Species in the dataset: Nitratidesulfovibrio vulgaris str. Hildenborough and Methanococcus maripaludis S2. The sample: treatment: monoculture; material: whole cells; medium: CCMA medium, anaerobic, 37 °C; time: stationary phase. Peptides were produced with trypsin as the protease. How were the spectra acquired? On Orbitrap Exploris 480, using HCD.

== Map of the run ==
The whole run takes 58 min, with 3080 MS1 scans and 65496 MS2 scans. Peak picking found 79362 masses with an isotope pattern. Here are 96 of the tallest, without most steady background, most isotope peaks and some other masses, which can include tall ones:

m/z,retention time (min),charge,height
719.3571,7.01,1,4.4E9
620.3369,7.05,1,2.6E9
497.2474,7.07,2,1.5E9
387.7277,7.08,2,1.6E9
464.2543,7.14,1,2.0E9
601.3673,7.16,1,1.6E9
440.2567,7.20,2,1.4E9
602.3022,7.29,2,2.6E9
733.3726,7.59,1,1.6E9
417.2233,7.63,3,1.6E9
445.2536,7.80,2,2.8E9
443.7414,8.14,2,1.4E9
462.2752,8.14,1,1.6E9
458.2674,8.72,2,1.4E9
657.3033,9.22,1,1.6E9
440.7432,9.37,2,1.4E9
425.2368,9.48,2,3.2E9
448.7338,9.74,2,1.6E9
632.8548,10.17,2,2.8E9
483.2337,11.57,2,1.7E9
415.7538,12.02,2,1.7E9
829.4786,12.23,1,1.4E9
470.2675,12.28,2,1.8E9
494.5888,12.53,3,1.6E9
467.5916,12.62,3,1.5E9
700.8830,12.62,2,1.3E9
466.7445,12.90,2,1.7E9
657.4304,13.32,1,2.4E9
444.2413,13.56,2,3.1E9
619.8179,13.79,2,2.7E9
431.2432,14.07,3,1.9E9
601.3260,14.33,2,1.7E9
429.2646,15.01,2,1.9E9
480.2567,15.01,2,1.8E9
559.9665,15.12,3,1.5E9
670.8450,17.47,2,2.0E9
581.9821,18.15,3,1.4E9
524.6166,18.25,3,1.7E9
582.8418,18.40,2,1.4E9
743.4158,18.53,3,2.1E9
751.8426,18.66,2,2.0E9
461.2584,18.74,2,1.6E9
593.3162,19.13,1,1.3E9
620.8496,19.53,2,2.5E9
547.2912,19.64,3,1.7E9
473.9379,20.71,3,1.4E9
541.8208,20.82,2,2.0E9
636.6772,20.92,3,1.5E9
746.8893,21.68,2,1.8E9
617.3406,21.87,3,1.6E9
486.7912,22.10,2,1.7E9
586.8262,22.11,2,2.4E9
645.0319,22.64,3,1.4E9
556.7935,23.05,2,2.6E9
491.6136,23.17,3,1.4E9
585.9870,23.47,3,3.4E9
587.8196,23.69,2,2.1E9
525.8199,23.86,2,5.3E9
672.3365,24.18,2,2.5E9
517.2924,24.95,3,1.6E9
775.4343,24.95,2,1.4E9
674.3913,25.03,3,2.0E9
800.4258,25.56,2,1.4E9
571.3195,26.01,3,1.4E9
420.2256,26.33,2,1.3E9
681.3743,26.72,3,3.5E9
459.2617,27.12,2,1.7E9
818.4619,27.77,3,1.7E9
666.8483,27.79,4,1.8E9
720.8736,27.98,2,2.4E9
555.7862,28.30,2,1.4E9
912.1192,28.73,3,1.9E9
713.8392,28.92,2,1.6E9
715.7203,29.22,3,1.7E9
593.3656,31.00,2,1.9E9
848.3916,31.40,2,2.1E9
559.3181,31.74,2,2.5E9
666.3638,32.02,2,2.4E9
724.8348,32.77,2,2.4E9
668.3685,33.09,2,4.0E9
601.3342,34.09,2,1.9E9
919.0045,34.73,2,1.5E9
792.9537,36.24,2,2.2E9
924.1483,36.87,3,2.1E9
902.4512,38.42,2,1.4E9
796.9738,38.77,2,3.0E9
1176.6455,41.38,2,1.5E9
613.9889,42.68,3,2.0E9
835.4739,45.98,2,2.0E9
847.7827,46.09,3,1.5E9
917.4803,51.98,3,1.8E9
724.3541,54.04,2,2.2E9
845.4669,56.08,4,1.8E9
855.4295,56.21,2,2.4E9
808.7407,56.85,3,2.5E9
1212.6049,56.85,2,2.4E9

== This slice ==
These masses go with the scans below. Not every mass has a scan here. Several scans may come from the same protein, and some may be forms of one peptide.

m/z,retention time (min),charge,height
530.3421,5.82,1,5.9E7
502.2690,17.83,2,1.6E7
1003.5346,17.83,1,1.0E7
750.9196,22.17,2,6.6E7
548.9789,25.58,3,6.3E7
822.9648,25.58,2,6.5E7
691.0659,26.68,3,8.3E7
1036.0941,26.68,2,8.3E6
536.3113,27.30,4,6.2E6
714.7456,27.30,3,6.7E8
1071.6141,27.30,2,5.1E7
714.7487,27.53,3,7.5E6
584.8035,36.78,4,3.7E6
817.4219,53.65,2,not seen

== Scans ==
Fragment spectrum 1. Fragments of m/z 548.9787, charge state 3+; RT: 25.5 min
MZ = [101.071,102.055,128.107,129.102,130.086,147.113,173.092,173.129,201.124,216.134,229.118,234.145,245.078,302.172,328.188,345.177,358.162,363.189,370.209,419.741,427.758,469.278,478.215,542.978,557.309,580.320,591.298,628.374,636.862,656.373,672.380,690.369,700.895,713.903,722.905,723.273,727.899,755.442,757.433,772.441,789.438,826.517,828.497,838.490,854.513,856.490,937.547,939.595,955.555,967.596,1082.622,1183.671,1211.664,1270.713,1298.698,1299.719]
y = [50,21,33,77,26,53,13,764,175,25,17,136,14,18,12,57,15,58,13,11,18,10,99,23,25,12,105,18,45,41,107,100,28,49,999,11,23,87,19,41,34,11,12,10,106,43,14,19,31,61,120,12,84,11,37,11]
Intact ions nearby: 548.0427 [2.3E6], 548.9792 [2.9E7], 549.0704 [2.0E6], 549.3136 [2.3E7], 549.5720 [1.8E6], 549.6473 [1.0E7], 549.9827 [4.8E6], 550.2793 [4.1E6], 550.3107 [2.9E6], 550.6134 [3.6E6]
Fragment ions:
147.11	y(1) +K
234.15	y(2) +S
363.19	y(3) +E
478.22	y(4) +D
591.30	y(5) +I
690.37	y(6) +V
789.44	y(7) +V
580.32	y(10)²⁺ +RDV
636.86	y(11)²⁺ +I
672.38	y(12)²⁺ +A
722.91	y(13)²⁺ +T
772.44	y(14)²⁺ +V
201.12	b(2) +TV
302.17	b(3) +T
856.49	b(8)
955.56	b(9) +V
129.10	y(1)-H2O
130.09	y(1)-NH3
216.13	y(2)-H2O
345.18	y(3)-H2O
173.09	y(3)-H2O²⁺
713.90	y(13)-H2O²⁺
370.21	b(7)-H2O²⁺
419.74	b(8)-H2O²⁺
937.55	b(9)-H2O
469.28	b(9)-H2O²⁺
173.13	a(2)
828.50	a(8)
542.98	prec-H2O³⁺
229.12	internal ID
245.08	internal DE
328.19	internal VID
358.16	internal IDE
102.06	Imm-E
Hits:
  TVTAIRDVVVIDESK: very high, 99%
Protein: PRC-barrel domain-containing protein (MMP0916, Q6LYS2)

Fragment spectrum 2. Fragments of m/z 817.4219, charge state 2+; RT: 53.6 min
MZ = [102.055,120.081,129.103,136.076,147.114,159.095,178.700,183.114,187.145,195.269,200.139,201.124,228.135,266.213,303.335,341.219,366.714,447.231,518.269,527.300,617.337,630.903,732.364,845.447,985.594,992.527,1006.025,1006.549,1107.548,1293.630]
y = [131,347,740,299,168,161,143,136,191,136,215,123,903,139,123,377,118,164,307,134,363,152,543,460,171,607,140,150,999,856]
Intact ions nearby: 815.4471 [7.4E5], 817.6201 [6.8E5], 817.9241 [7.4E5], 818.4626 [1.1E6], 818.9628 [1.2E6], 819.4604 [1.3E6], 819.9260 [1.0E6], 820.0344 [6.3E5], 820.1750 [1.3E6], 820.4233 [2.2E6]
Fragment ions:
447.23	y(4)
518.27	y(5) +A
617.34	y(6) +V
732.36	y(7) +D
845.45	y(8) +I
992.53	y(9) +F
1107.55	y(10) +D
1293.63	y(11) +W
228.14	b(2) +IN
341.22	b(3) +I
527.30	b(4) +W
200.14	a(2)
120.08	Imm-F
Hits:
  INIWDFIDVAANSR: very high, 99%
Protein: DNA primase large subunit PriL (priL, Q6M1A7)

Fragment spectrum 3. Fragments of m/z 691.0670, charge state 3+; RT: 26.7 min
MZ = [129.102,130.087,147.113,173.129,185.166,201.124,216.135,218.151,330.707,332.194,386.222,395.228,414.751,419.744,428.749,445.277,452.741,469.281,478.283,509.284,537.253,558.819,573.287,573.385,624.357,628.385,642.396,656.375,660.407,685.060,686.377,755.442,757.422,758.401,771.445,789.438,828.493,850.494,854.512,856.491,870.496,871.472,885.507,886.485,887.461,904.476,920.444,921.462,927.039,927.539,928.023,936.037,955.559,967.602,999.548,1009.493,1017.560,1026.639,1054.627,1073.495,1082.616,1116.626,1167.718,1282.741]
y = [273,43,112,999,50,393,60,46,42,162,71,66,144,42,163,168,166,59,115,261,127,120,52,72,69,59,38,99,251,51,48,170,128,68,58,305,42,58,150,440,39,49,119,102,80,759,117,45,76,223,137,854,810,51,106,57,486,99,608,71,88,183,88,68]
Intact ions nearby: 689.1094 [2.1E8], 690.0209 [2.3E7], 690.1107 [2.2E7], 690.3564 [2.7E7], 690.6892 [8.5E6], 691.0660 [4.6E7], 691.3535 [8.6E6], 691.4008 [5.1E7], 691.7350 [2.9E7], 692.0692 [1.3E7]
Compared with scan 1, this peptide measures about 426.26 Da heavier. The peaks in common include that scan's b(2), b(8), b(9) and y(1). Shifted by that mass, divided by the ion's charge: scan 1's y(2) to 660.41 (y(6) here), y(4) to 904.48 (y(8) here), y(5) to 1017.56 (y(9) here), y(6) to 1116.63 (y(10) here), y(12)²⁺ to 885.51 (y(16)²⁺ here).
Fragment ions:
147.11	y(1) +K
218.15	y(2) +A
332.19	y(3) +N
445.28	y(4) +I
660.41	y(6) +SK
330.71	y(6)²⁺
395.23	y(7)²⁺ +E
904.48	y(8) +D
452.74	y(8)²⁺
1017.56	y(9) +I
509.28	y(9)²⁺
1116.63	y(10) +V
558.82	y(10)²⁺
885.51	y(16)²⁺
936.04	y(17)²⁺ +T
624.36	y(17)³⁺
201.12	b(2) +TV
642.40	b(6)
757.42	b(7) +D
856.49	b(8) +V
428.75	b(8)²⁺
955.56	b(9) +V
478.28	b(9)²⁺
1054.63	b(10) +V
1167.72	b(11) +I
1282.74	b(12) +D
870.50	b(16)²⁺
129.10	y(1)-H2O
130.09	y(1)-NH3
386.22	y(7)-H2O²⁺
999.55	y(9)-H2O
419.74	b(8)-H2O²⁺
469.28	b(9)-H2O²⁺
173.13	a(2)
828.49	a(8)
1026.64	a(10)
685.06	prec-H2O³⁺
216.14	internal SK
Hits:
  TVTAIRDVVVIDESKINAK: very high, 99%
Protein: PRC-barrel domain-containing protein (MMP0916, Q6LYS2)

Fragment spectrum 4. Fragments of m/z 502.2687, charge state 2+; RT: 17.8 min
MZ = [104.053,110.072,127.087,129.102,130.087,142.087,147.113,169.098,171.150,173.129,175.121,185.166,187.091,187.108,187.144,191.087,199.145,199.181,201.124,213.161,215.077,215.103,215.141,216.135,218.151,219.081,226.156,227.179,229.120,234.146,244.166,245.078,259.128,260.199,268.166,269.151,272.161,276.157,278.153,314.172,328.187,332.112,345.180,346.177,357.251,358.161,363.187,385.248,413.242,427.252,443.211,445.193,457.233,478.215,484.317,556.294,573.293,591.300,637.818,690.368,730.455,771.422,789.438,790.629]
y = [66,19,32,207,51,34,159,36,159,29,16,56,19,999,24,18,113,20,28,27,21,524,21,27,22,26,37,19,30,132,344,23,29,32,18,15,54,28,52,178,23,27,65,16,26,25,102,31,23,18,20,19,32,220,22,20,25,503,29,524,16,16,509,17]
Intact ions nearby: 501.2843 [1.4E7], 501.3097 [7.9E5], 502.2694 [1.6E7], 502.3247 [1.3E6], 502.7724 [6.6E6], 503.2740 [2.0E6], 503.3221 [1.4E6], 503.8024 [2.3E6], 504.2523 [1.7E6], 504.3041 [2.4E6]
Compared with scan 1, this peptide measures about 641.39 Da lighter. Shared peaks include scan 1's y(1), y(2), y(3), y(4), y(5), y(6) and y(7). Moved by the same mass: scan 1's b(8) to 215.10 (b(2) here), b(9) to 314.17 (b(3) here).
Fragment ions:
147.11	y(1) +K
234.15	y(2) +S
363.19	y(3) +E
478.22	y(4) +D
591.30	y(5) +I
690.37	y(6) +V
789.44	y(7) +V
215.10	b(2) +DV
314.17	b(3) +V
413.24	b(4) +V
129.10	y(1)-H2O
130.09	y(1)-NH3
216.14	y(2)-H2O
345.18	y(3)-H2O
573.29	y(5)-H2O
771.42	y(7)-H2O
187.11	a(2)
385.25	a(4)
171.15	internal VV-CO
185.17	internal VI-CO
199.15	internal VV
201.12	internal ID-CO
213.16	internal VI
229.12	internal ID
245.08	internal DE
328.19	internal VID
332.11	internal DES
358.16	internal IDE
445.19	internal IDES
457.23	internal VIDE
Hits:
  DVVVIDESK: very high, 99%
Protein: PRC-barrel domain-containing protein (MMP0916, Q6LYS2)

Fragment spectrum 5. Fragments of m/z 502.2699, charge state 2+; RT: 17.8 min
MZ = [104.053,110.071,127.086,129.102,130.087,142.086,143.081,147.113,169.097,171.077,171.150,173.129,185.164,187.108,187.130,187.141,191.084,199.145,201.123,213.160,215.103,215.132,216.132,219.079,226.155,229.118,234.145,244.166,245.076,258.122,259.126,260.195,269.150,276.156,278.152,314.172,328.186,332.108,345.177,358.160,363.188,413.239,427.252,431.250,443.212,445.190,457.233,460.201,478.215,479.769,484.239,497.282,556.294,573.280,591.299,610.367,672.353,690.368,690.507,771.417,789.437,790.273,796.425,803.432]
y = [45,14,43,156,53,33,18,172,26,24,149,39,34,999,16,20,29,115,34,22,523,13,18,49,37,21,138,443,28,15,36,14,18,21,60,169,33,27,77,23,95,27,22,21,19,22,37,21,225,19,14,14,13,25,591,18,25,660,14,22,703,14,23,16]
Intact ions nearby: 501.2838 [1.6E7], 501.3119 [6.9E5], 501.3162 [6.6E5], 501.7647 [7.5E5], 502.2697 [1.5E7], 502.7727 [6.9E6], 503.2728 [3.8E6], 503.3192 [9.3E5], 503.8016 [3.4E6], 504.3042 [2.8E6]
The same precursor as scan 4 and at about the same time. Shared peaks include that scan's b(4), y(1), y(2), y(3), y(4), y(5), y(6) and y(7).
Fragment ions:
147.11	y(1) +K
234.15	y(2) +S
363.19	y(3) +E
478.22	y(4) +D
591.30	y(5) +I
690.37	y(6) +V
789.44	y(7) +V
215.10	b(2) +DV
314.17	b(3) +V
413.24	b(4) +V
129.10	y(1)-H2O
130.09	y(1)-NH3
216.13	y(2)-H2O
345.18	y(3)-H2O
460.20	y(4)-H2O
672.35	y(6)-H2O
187.11	a(2)
171.15	internal VV-CO
185.16	internal VI-CO
199.15	internal VV
201.12	internal ID-CO
213.16	internal VI
229.12	internal ID
245.08	internal DE
328.19	internal VID
332.11	internal DES
358.16	internal IDE
445.19	internal IDES
457.23	internal VIDE
Hits:
  DVVVIDESK: very high, 99%
Protein: PRC-barrel domain-containing protein (MMP0916, Q6LYS2)

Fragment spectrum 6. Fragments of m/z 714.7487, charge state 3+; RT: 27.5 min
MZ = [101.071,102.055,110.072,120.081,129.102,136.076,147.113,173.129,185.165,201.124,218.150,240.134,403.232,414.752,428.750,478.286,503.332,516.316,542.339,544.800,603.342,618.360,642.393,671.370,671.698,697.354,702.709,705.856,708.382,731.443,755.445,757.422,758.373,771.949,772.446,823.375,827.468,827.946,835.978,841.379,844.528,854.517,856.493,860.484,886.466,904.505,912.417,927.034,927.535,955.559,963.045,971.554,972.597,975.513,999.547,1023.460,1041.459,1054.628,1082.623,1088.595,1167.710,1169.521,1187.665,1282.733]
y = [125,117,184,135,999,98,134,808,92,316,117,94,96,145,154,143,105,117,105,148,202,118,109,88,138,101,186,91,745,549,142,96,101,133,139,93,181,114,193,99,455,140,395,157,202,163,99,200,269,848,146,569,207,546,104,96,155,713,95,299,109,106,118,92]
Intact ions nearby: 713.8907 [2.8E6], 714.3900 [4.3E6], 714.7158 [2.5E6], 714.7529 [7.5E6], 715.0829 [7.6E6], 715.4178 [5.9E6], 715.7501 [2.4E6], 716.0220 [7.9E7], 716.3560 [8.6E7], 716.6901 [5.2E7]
Compared with scan 3, this peptide measures about 71.05 Da heavier. Shared peaks include that scan's b(7), b(8), b(8)²⁺, b(9), b(9)²⁺, b(10), b(11) and b(12). Shifted by that mass: that scan's y(3) to 403.23 (y(4) here), y(4) to 516.32 (y(5) here), y(6) to 731.44 (y(7) here), y(8) to 975.51 (y(9) here), y(9) to 1088.60 (y(10) here).
Fragment ions:
218.15	y(2) +KA
403.23	y(4) +NA
516.32	y(5) +I
731.44	y(7) +SK
860.48	y(8) +E
975.51	y(9) +D
1088.60	y(10) +I
544.80	y(10)²⁺
1187.67	y(11) +V
971.55	y(18)²⁺
201.12	b(2) +TV
642.39	b(6)
757.42	b(7) +D
856.49	b(8) +V
428.75	b(8)²⁺
955.56	b(9) +V
478.29	b(9)²⁺
1054.63	b(10) +V
1167.71	b(11) +I
1282.73	b(12) +D
963.05	b(18)²⁺
173.13	a(2)
102.06	Imm-E
Hits:
  TVTAIRDVVVIDESKINAKA: very high, 99%
Protein: PRC-barrel domain-containing protein (MMP0916, Q6LYS2)
Another precursor seems to contribute: EGFHQLEAEQKILDRISK [z=3] - y(1) 147.11, y(4) 503.33, y(5) 618.36, y(7) 844.53, b(8) 912.42, b(9) 1041.46, b(10) 1169.52

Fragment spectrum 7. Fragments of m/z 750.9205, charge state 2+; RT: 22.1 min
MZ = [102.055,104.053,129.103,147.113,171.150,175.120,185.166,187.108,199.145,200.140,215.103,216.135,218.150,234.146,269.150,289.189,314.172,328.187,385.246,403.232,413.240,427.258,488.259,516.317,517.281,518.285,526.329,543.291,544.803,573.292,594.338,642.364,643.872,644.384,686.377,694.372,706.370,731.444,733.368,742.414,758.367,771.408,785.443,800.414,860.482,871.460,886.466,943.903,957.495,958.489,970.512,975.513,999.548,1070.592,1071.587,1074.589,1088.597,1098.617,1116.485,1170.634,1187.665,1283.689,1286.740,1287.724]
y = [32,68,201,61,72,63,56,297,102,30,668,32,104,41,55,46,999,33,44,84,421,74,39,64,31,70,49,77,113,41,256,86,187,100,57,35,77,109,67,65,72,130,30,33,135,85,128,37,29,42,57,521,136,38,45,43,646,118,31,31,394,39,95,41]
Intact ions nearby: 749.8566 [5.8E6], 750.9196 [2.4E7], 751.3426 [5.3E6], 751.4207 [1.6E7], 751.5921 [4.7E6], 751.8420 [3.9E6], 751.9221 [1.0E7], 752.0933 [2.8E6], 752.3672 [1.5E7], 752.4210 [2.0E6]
Compared with scan 5, this peptide measures about 497.30 Da heavier. Recurring here: scan 5's b(2), b(3) and b(4). Moved by the same mass: scan 5's y(2) to 731.44 (y(7) here), y(3) to 860.48 (y(8) here), y(4) to 975.51 (y(9) here), y(5) to 1088.60 (y(10) here), y(6) to 1187.67 (y(11) here).
Fragment ions:
218.15	y(2) +KA
289.19	y(3) +A
403.23	y(4) +N
516.32	y(5) +I
731.44	y(7) +SK
860.48	y(8) +E
975.51	y(9) +D
488.26	y(9)²⁺
1088.60	y(10) +I
544.80	y(10)²⁺
1187.67	y(11) +V
594.34	y(11)²⁺
1286.74	y(12) +V
643.87	y(12)²⁺
215.10	b(2) +DV
314.17	b(3) +V
413.24	b(4) +V
526.33	b(5) +I
1098.62	b(10)
1283.69	b(12) +NA
200.14	y(2)-H2O
957.50	y(9)-H2O
958.49	y(9)-NH3
1070.59	y(10)-H2O
1170.63	y(11)-NH3
187.11	a(2)
385.25	a(4)
171.15	internal VV-CO
199.15	internal VV
216.14	internal SK
328.19	internal VID
427.26	internal VVID
102.06	Imm-E
1071.59	y(10)-H2O+i
Hits:
  DVVVIDESKINAKA: very high, 99%
Protein: PRC-barrel domain-containing protein (MMP0916, Q6LYS2)

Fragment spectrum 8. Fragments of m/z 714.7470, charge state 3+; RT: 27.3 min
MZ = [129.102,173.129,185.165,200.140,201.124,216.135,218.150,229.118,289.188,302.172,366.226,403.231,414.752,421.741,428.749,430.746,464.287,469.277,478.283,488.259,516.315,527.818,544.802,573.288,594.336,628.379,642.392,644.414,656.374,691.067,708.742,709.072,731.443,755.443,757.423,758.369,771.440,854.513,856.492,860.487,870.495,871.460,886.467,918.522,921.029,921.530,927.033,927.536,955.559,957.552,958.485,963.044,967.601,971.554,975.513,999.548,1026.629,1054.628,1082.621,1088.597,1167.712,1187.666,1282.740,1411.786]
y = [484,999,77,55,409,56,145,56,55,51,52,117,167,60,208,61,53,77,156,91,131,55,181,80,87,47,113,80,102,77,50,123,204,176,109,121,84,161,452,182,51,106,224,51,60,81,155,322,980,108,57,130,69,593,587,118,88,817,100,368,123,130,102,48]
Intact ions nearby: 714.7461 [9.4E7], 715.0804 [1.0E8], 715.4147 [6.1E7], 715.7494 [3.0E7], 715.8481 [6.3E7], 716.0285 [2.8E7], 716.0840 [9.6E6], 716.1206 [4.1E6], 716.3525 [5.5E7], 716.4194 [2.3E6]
Same precursor as scan 6 and at about the same time. The peaks in common include scan 6's y(5), y(7), y(8), y(9), y(10), y(10)²⁺, y(11) and y(18)²⁺.
Fragment ions:
218.15	y(2) +KA
289.19	y(3) +A
403.23	y(4) +N
516.32	y(5) +I
644.41	y(6) +K
731.44	y(7) +S
366.23	y(7)²⁺
860.49	y(8) +E
430.75	y(8)²⁺
975.51	y(9) +D
488.26	y(9)²⁺
1088.60	y(10) +I
544.80	y(10)²⁺
1187.67	y(11) +V
594.34	y(11)²⁺
921.03	y(17)²⁺
971.55	y(18)²⁺ +T
201.12	b(2) +TV
302.17	b(3) +T
642.39	b(6) +AIR
757.42	b(7) +D
856.49	b(8) +V
428.75	b(8)²⁺
955.56	b(9) +V
478.28	b(9)²⁺
1054.63	b(10) +V
527.82	b(10)²⁺
1167.71	b(11) +I
1282.74	b(12) +D
1411.79	b(13) +E
870.50	b(16)²⁺ +SKI
963.04	b(18)²⁺ +NA
200.14	y(2)-H2O
421.74	y(8)-H2O²⁺
958.49	y(9)-NH3
469.28	b(9)-H2O²⁺
918.52	b(17)-H2O²⁺
173.13	a(2)
1026.63	a(10)
708.74	prec-H2O³⁺
709.07	prec-NH3³⁺
216.14	internal SK
229.12	internal ID
921.53	y(17)²⁺+i
Hits:
  TVTAIRDVVVIDESKINAKA: very high, 99%
Protein: PRC-barrel domain-containing protein (MMP0916, Q6LYS2)

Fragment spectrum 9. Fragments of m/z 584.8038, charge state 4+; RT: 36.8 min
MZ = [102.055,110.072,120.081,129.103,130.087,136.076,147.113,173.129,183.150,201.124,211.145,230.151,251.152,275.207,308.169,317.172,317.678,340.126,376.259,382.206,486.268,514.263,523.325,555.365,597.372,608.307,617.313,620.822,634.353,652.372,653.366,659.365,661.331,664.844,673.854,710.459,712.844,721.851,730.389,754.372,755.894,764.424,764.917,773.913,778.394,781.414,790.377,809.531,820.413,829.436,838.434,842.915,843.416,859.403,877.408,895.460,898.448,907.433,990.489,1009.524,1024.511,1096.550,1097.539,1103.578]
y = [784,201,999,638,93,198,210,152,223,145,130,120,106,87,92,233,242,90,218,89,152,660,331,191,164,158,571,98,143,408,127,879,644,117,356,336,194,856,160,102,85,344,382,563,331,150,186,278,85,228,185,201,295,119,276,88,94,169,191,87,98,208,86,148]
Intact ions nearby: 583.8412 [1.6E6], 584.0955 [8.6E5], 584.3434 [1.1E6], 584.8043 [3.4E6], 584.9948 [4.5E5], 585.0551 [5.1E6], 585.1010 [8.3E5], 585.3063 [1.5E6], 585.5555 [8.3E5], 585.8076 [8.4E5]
Fragment ions: no assignments
Hits: not identified

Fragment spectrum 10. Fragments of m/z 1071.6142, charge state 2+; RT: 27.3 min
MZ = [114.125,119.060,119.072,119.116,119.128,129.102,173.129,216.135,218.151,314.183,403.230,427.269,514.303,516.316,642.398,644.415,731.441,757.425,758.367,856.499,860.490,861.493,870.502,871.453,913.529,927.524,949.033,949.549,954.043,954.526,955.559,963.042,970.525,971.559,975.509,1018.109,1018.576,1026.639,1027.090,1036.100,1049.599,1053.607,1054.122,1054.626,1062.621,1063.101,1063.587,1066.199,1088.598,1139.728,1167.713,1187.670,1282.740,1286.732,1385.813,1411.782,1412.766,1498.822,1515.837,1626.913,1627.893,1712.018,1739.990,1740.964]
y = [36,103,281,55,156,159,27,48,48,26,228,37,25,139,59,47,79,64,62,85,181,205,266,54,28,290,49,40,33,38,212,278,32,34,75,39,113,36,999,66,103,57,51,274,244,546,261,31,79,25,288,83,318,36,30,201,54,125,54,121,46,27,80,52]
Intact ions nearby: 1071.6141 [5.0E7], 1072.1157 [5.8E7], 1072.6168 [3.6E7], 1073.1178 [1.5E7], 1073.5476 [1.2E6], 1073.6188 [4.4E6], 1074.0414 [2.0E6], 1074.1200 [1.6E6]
Same neutral mass as scan 8, at another charge and at about the same time. Recurring here: scan 8's y(5), y(6), y(7), y(8), y(9), y(10), y(11) and y(18)²⁺.
Fragment ions:
218.15	y(2) +KA
403.23	y(4) +NA
516.32	y(5) +I
644.42	y(6) +K
731.44	y(7) +S
860.49	y(8) +E
975.51	y(9) +D
1088.60	y(10) +I
1187.67	y(11) +V
1286.73	y(12) +V
1385.81	y(13) +V
971.56	y(18)²⁺
642.40	b(6)
757.43	b(7) +D
856.50	b(8) +V
955.56	b(9) +V
1054.63	b(10) +V
1167.71	b(11) +I
1282.74	b(12) +D
1411.78	b(13) +E
1498.82	b(14) +S
1626.91	b(15) +K
1739.99	b(16) +I
870.50	b(16)²⁺
927.52	b(17)²⁺ +N
963.04	b(18)²⁺ +A
1027.09	b(19)²⁺ +K
861.49	b(16)-H2O²⁺
954.04	b(18)-H2O²⁺
954.53	b(18)-NH3²⁺
1018.58	b(19)-NH3²⁺
173.13	a(2)
1026.64	a(10)
1062.62	prec-H2O²⁺
1063.10	prec-NH3²⁺
216.14	internal SK
314.18	internal NAK
427.27	internal KINA
Hits:
  TVTAIRDVVVIDESKINAKA: very high, 99%
Protein: PRC-barrel domain-containing protein (MMP0916, Q6LYS2)

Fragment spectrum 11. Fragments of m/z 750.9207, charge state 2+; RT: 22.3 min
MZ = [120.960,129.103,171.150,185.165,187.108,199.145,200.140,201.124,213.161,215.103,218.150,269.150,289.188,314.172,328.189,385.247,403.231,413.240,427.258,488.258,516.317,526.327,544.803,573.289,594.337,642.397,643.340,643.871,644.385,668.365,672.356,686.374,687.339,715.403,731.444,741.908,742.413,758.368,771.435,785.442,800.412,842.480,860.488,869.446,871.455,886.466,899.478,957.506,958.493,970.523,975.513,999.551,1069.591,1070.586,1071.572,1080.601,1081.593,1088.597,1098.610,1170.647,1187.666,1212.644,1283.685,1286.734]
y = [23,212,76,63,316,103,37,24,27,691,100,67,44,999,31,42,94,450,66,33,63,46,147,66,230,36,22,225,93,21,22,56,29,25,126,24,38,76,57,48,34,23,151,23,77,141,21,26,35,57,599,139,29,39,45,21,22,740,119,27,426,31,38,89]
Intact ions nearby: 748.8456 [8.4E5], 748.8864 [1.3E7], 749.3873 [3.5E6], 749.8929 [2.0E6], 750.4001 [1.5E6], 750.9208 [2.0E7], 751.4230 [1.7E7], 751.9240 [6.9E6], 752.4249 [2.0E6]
The same precursor as scan 7 and at about the same time. Recurring here: that scan's y(9), y(9)²⁺, y(10), y(10)²⁺, y(11), y(11)²⁺, y(12) and y(12)²⁺.
Fragment ions:
218.15	y(2) +KA
289.19	y(3) +A
403.23	y(4) +N
516.32	y(5) +I
731.44	y(7) +SK
860.49	y(8) +E
975.51	y(9) +D
488.26	y(9)²⁺
1088.60	y(10) +I
544.80	y(10)²⁺
1187.67	y(11) +V
594.34	y(11)²⁺
1286.73	y(12) +V
643.87	y(12)²⁺
215.10	b(2) +DV
314.17	b(3) +V
413.24	b(4) +V
526.33	b(5) +I
1098.61	b(10)
1212.64	b(11) +N
1283.69	b(12) +A
200.14	y(2)-H2O
201.12	y(2)-NH3
842.48	y(8)-H2O
957.51	y(9)-H2O
958.49	y(9)-NH3
1070.59	y(10)-H2O
1071.57	y(10)-NH3
1170.65	y(11)-NH3
1080.60	b(10)-H2O
187.11	a(2)
385.25	a(4)
741.91	prec-H2O²⁺
742.41	prec-NH3²⁺
171.15	internal VV-CO
185.17	internal VI-CO
199.15	internal VV
213.16	internal VI
328.19	internal VID
427.26	internal VVID
Hits:
  DVVVIDESKINAKA: very high, 99%
Protein: PRC-barrel domain-containing protein (MMP0916, Q6LYS2)

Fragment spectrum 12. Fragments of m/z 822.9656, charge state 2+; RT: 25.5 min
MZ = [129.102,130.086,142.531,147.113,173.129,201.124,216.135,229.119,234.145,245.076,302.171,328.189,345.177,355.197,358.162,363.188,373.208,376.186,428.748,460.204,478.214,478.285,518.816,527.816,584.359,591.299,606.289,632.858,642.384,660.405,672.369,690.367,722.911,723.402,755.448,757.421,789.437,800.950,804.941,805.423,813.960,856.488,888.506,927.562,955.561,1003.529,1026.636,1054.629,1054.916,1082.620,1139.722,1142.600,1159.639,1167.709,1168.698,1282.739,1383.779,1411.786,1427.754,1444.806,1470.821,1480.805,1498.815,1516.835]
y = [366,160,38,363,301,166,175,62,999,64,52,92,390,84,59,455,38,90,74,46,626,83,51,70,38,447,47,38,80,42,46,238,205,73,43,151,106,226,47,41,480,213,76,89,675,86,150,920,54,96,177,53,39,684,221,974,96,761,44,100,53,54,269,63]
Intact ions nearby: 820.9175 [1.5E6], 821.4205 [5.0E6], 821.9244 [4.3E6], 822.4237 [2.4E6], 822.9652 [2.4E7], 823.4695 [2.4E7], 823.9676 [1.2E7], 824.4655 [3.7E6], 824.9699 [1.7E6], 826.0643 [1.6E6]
The same neutral mass as scan 1, at another charge and at about the same time. The peaks in common include that scan's y(1), y(2), y(3), y(4), y(5), y(6), y(7) and y(13)²⁺.
Fragment ions:
147.11	y(1) +K
234.15	y(2) +S
363.19	y(3) +E
478.21	y(4) +D
591.30	y(5) +I
690.37	y(6) +V
789.44	y(7) +V
888.51	y(8) +V
1003.53	y(9) +D
1159.64	y(10) +R
1444.81	y(13) +TAI
722.91	y(13)²⁺
201.12	b(2) +TV
302.17	b(3) +T
373.21	b(4) +A
757.42	b(7) +IRD
856.49	b(8) +V
428.75	b(8)²⁺
955.56	b(9) +V
478.29	b(9)²⁺
1054.63	b(10) +V
527.82	b(10)²⁺
1167.71	b(11) +I
584.36	b(11)²⁺
1282.74	b(12) +D
1411.79	b(13) +E
1498.82	b(14) +S
129.10	y(1)-H2O
130.09	y(1)-NH3
216.14	y(2)-H2O
345.18	y(3)-H2O
460.20	y(4)-H2O
1142.60	y(10)-NH3
355.20	b(4)-H2O
518.82	b(10)-H2O²⁺
1480.81	b(14)-H2O
173.13	a(2)
927.56	a(9)
1026.64	a(10)
1139.72	a(11)
1383.78	a(13)
1470.82	a(14)
813.96	prec-H2O²⁺
229.12	internal ID
245.08	internal DE
328.19	internal VID
358.16	internal IDE
Hits:
  TVTAIRDVVVIDESK: very high, 99%
Protein: PRC-barrel domain-containing protein (MMP0916, Q6LYS2)

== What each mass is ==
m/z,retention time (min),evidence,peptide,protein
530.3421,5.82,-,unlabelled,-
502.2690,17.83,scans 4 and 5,DVVVIDESK,PRC-barrel domain-containing protein (Q6LYS2)
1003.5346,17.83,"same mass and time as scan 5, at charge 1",DVVVIDESK,PRC-barrel domain-containing protein (Q6LYS2)
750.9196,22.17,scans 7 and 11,DVVVIDESKINAKA,PRC-barrel domain-containing protein (Q6LYS2)
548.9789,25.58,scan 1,TVTAIRDVVVIDESK,PRC-barrel domain-containing protein (Q6LYS2)
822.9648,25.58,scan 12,TVTAIRDVVVIDESK,PRC-barrel domain-containing protein (Q6LYS2)
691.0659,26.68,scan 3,TVTAIRDVVVIDESKINAK,PRC-barrel domain-containing protein (Q6LYS2)
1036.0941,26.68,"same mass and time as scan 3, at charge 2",TVTAIRDVVVIDESKINAK,PRC-barrel domain-containing protein (Q6LYS2)
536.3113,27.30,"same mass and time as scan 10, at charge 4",TVTAIRDVVVIDESKINAKA,PRC-barrel domain-containing protein (Q6LYS2)
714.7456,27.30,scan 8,TVTAIRDVVVIDESKINAKA,PRC-barrel domain-containing protein (Q6LYS2)
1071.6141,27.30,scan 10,TVTAIRDVVVIDESKINAKA,PRC-barrel domain-containing protein (Q6LYS2)
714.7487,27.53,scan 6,TVTAIRDVVVIDESKINAKA,PRC-barrel domain-containing protein (Q6LYS2)
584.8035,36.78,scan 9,unlabelled,-
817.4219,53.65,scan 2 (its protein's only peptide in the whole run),INIWDFIDVAANSR,priL (rests on one peptide)

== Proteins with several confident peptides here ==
- Scans 1, 3, 4, 5, 6, 7, 8, 10, 11 and 12: 5 peptides of PRC-barrel domain-containing protein (MMP0916, Q6LYS2). These scans cover residues 63-82 of its 82 residues.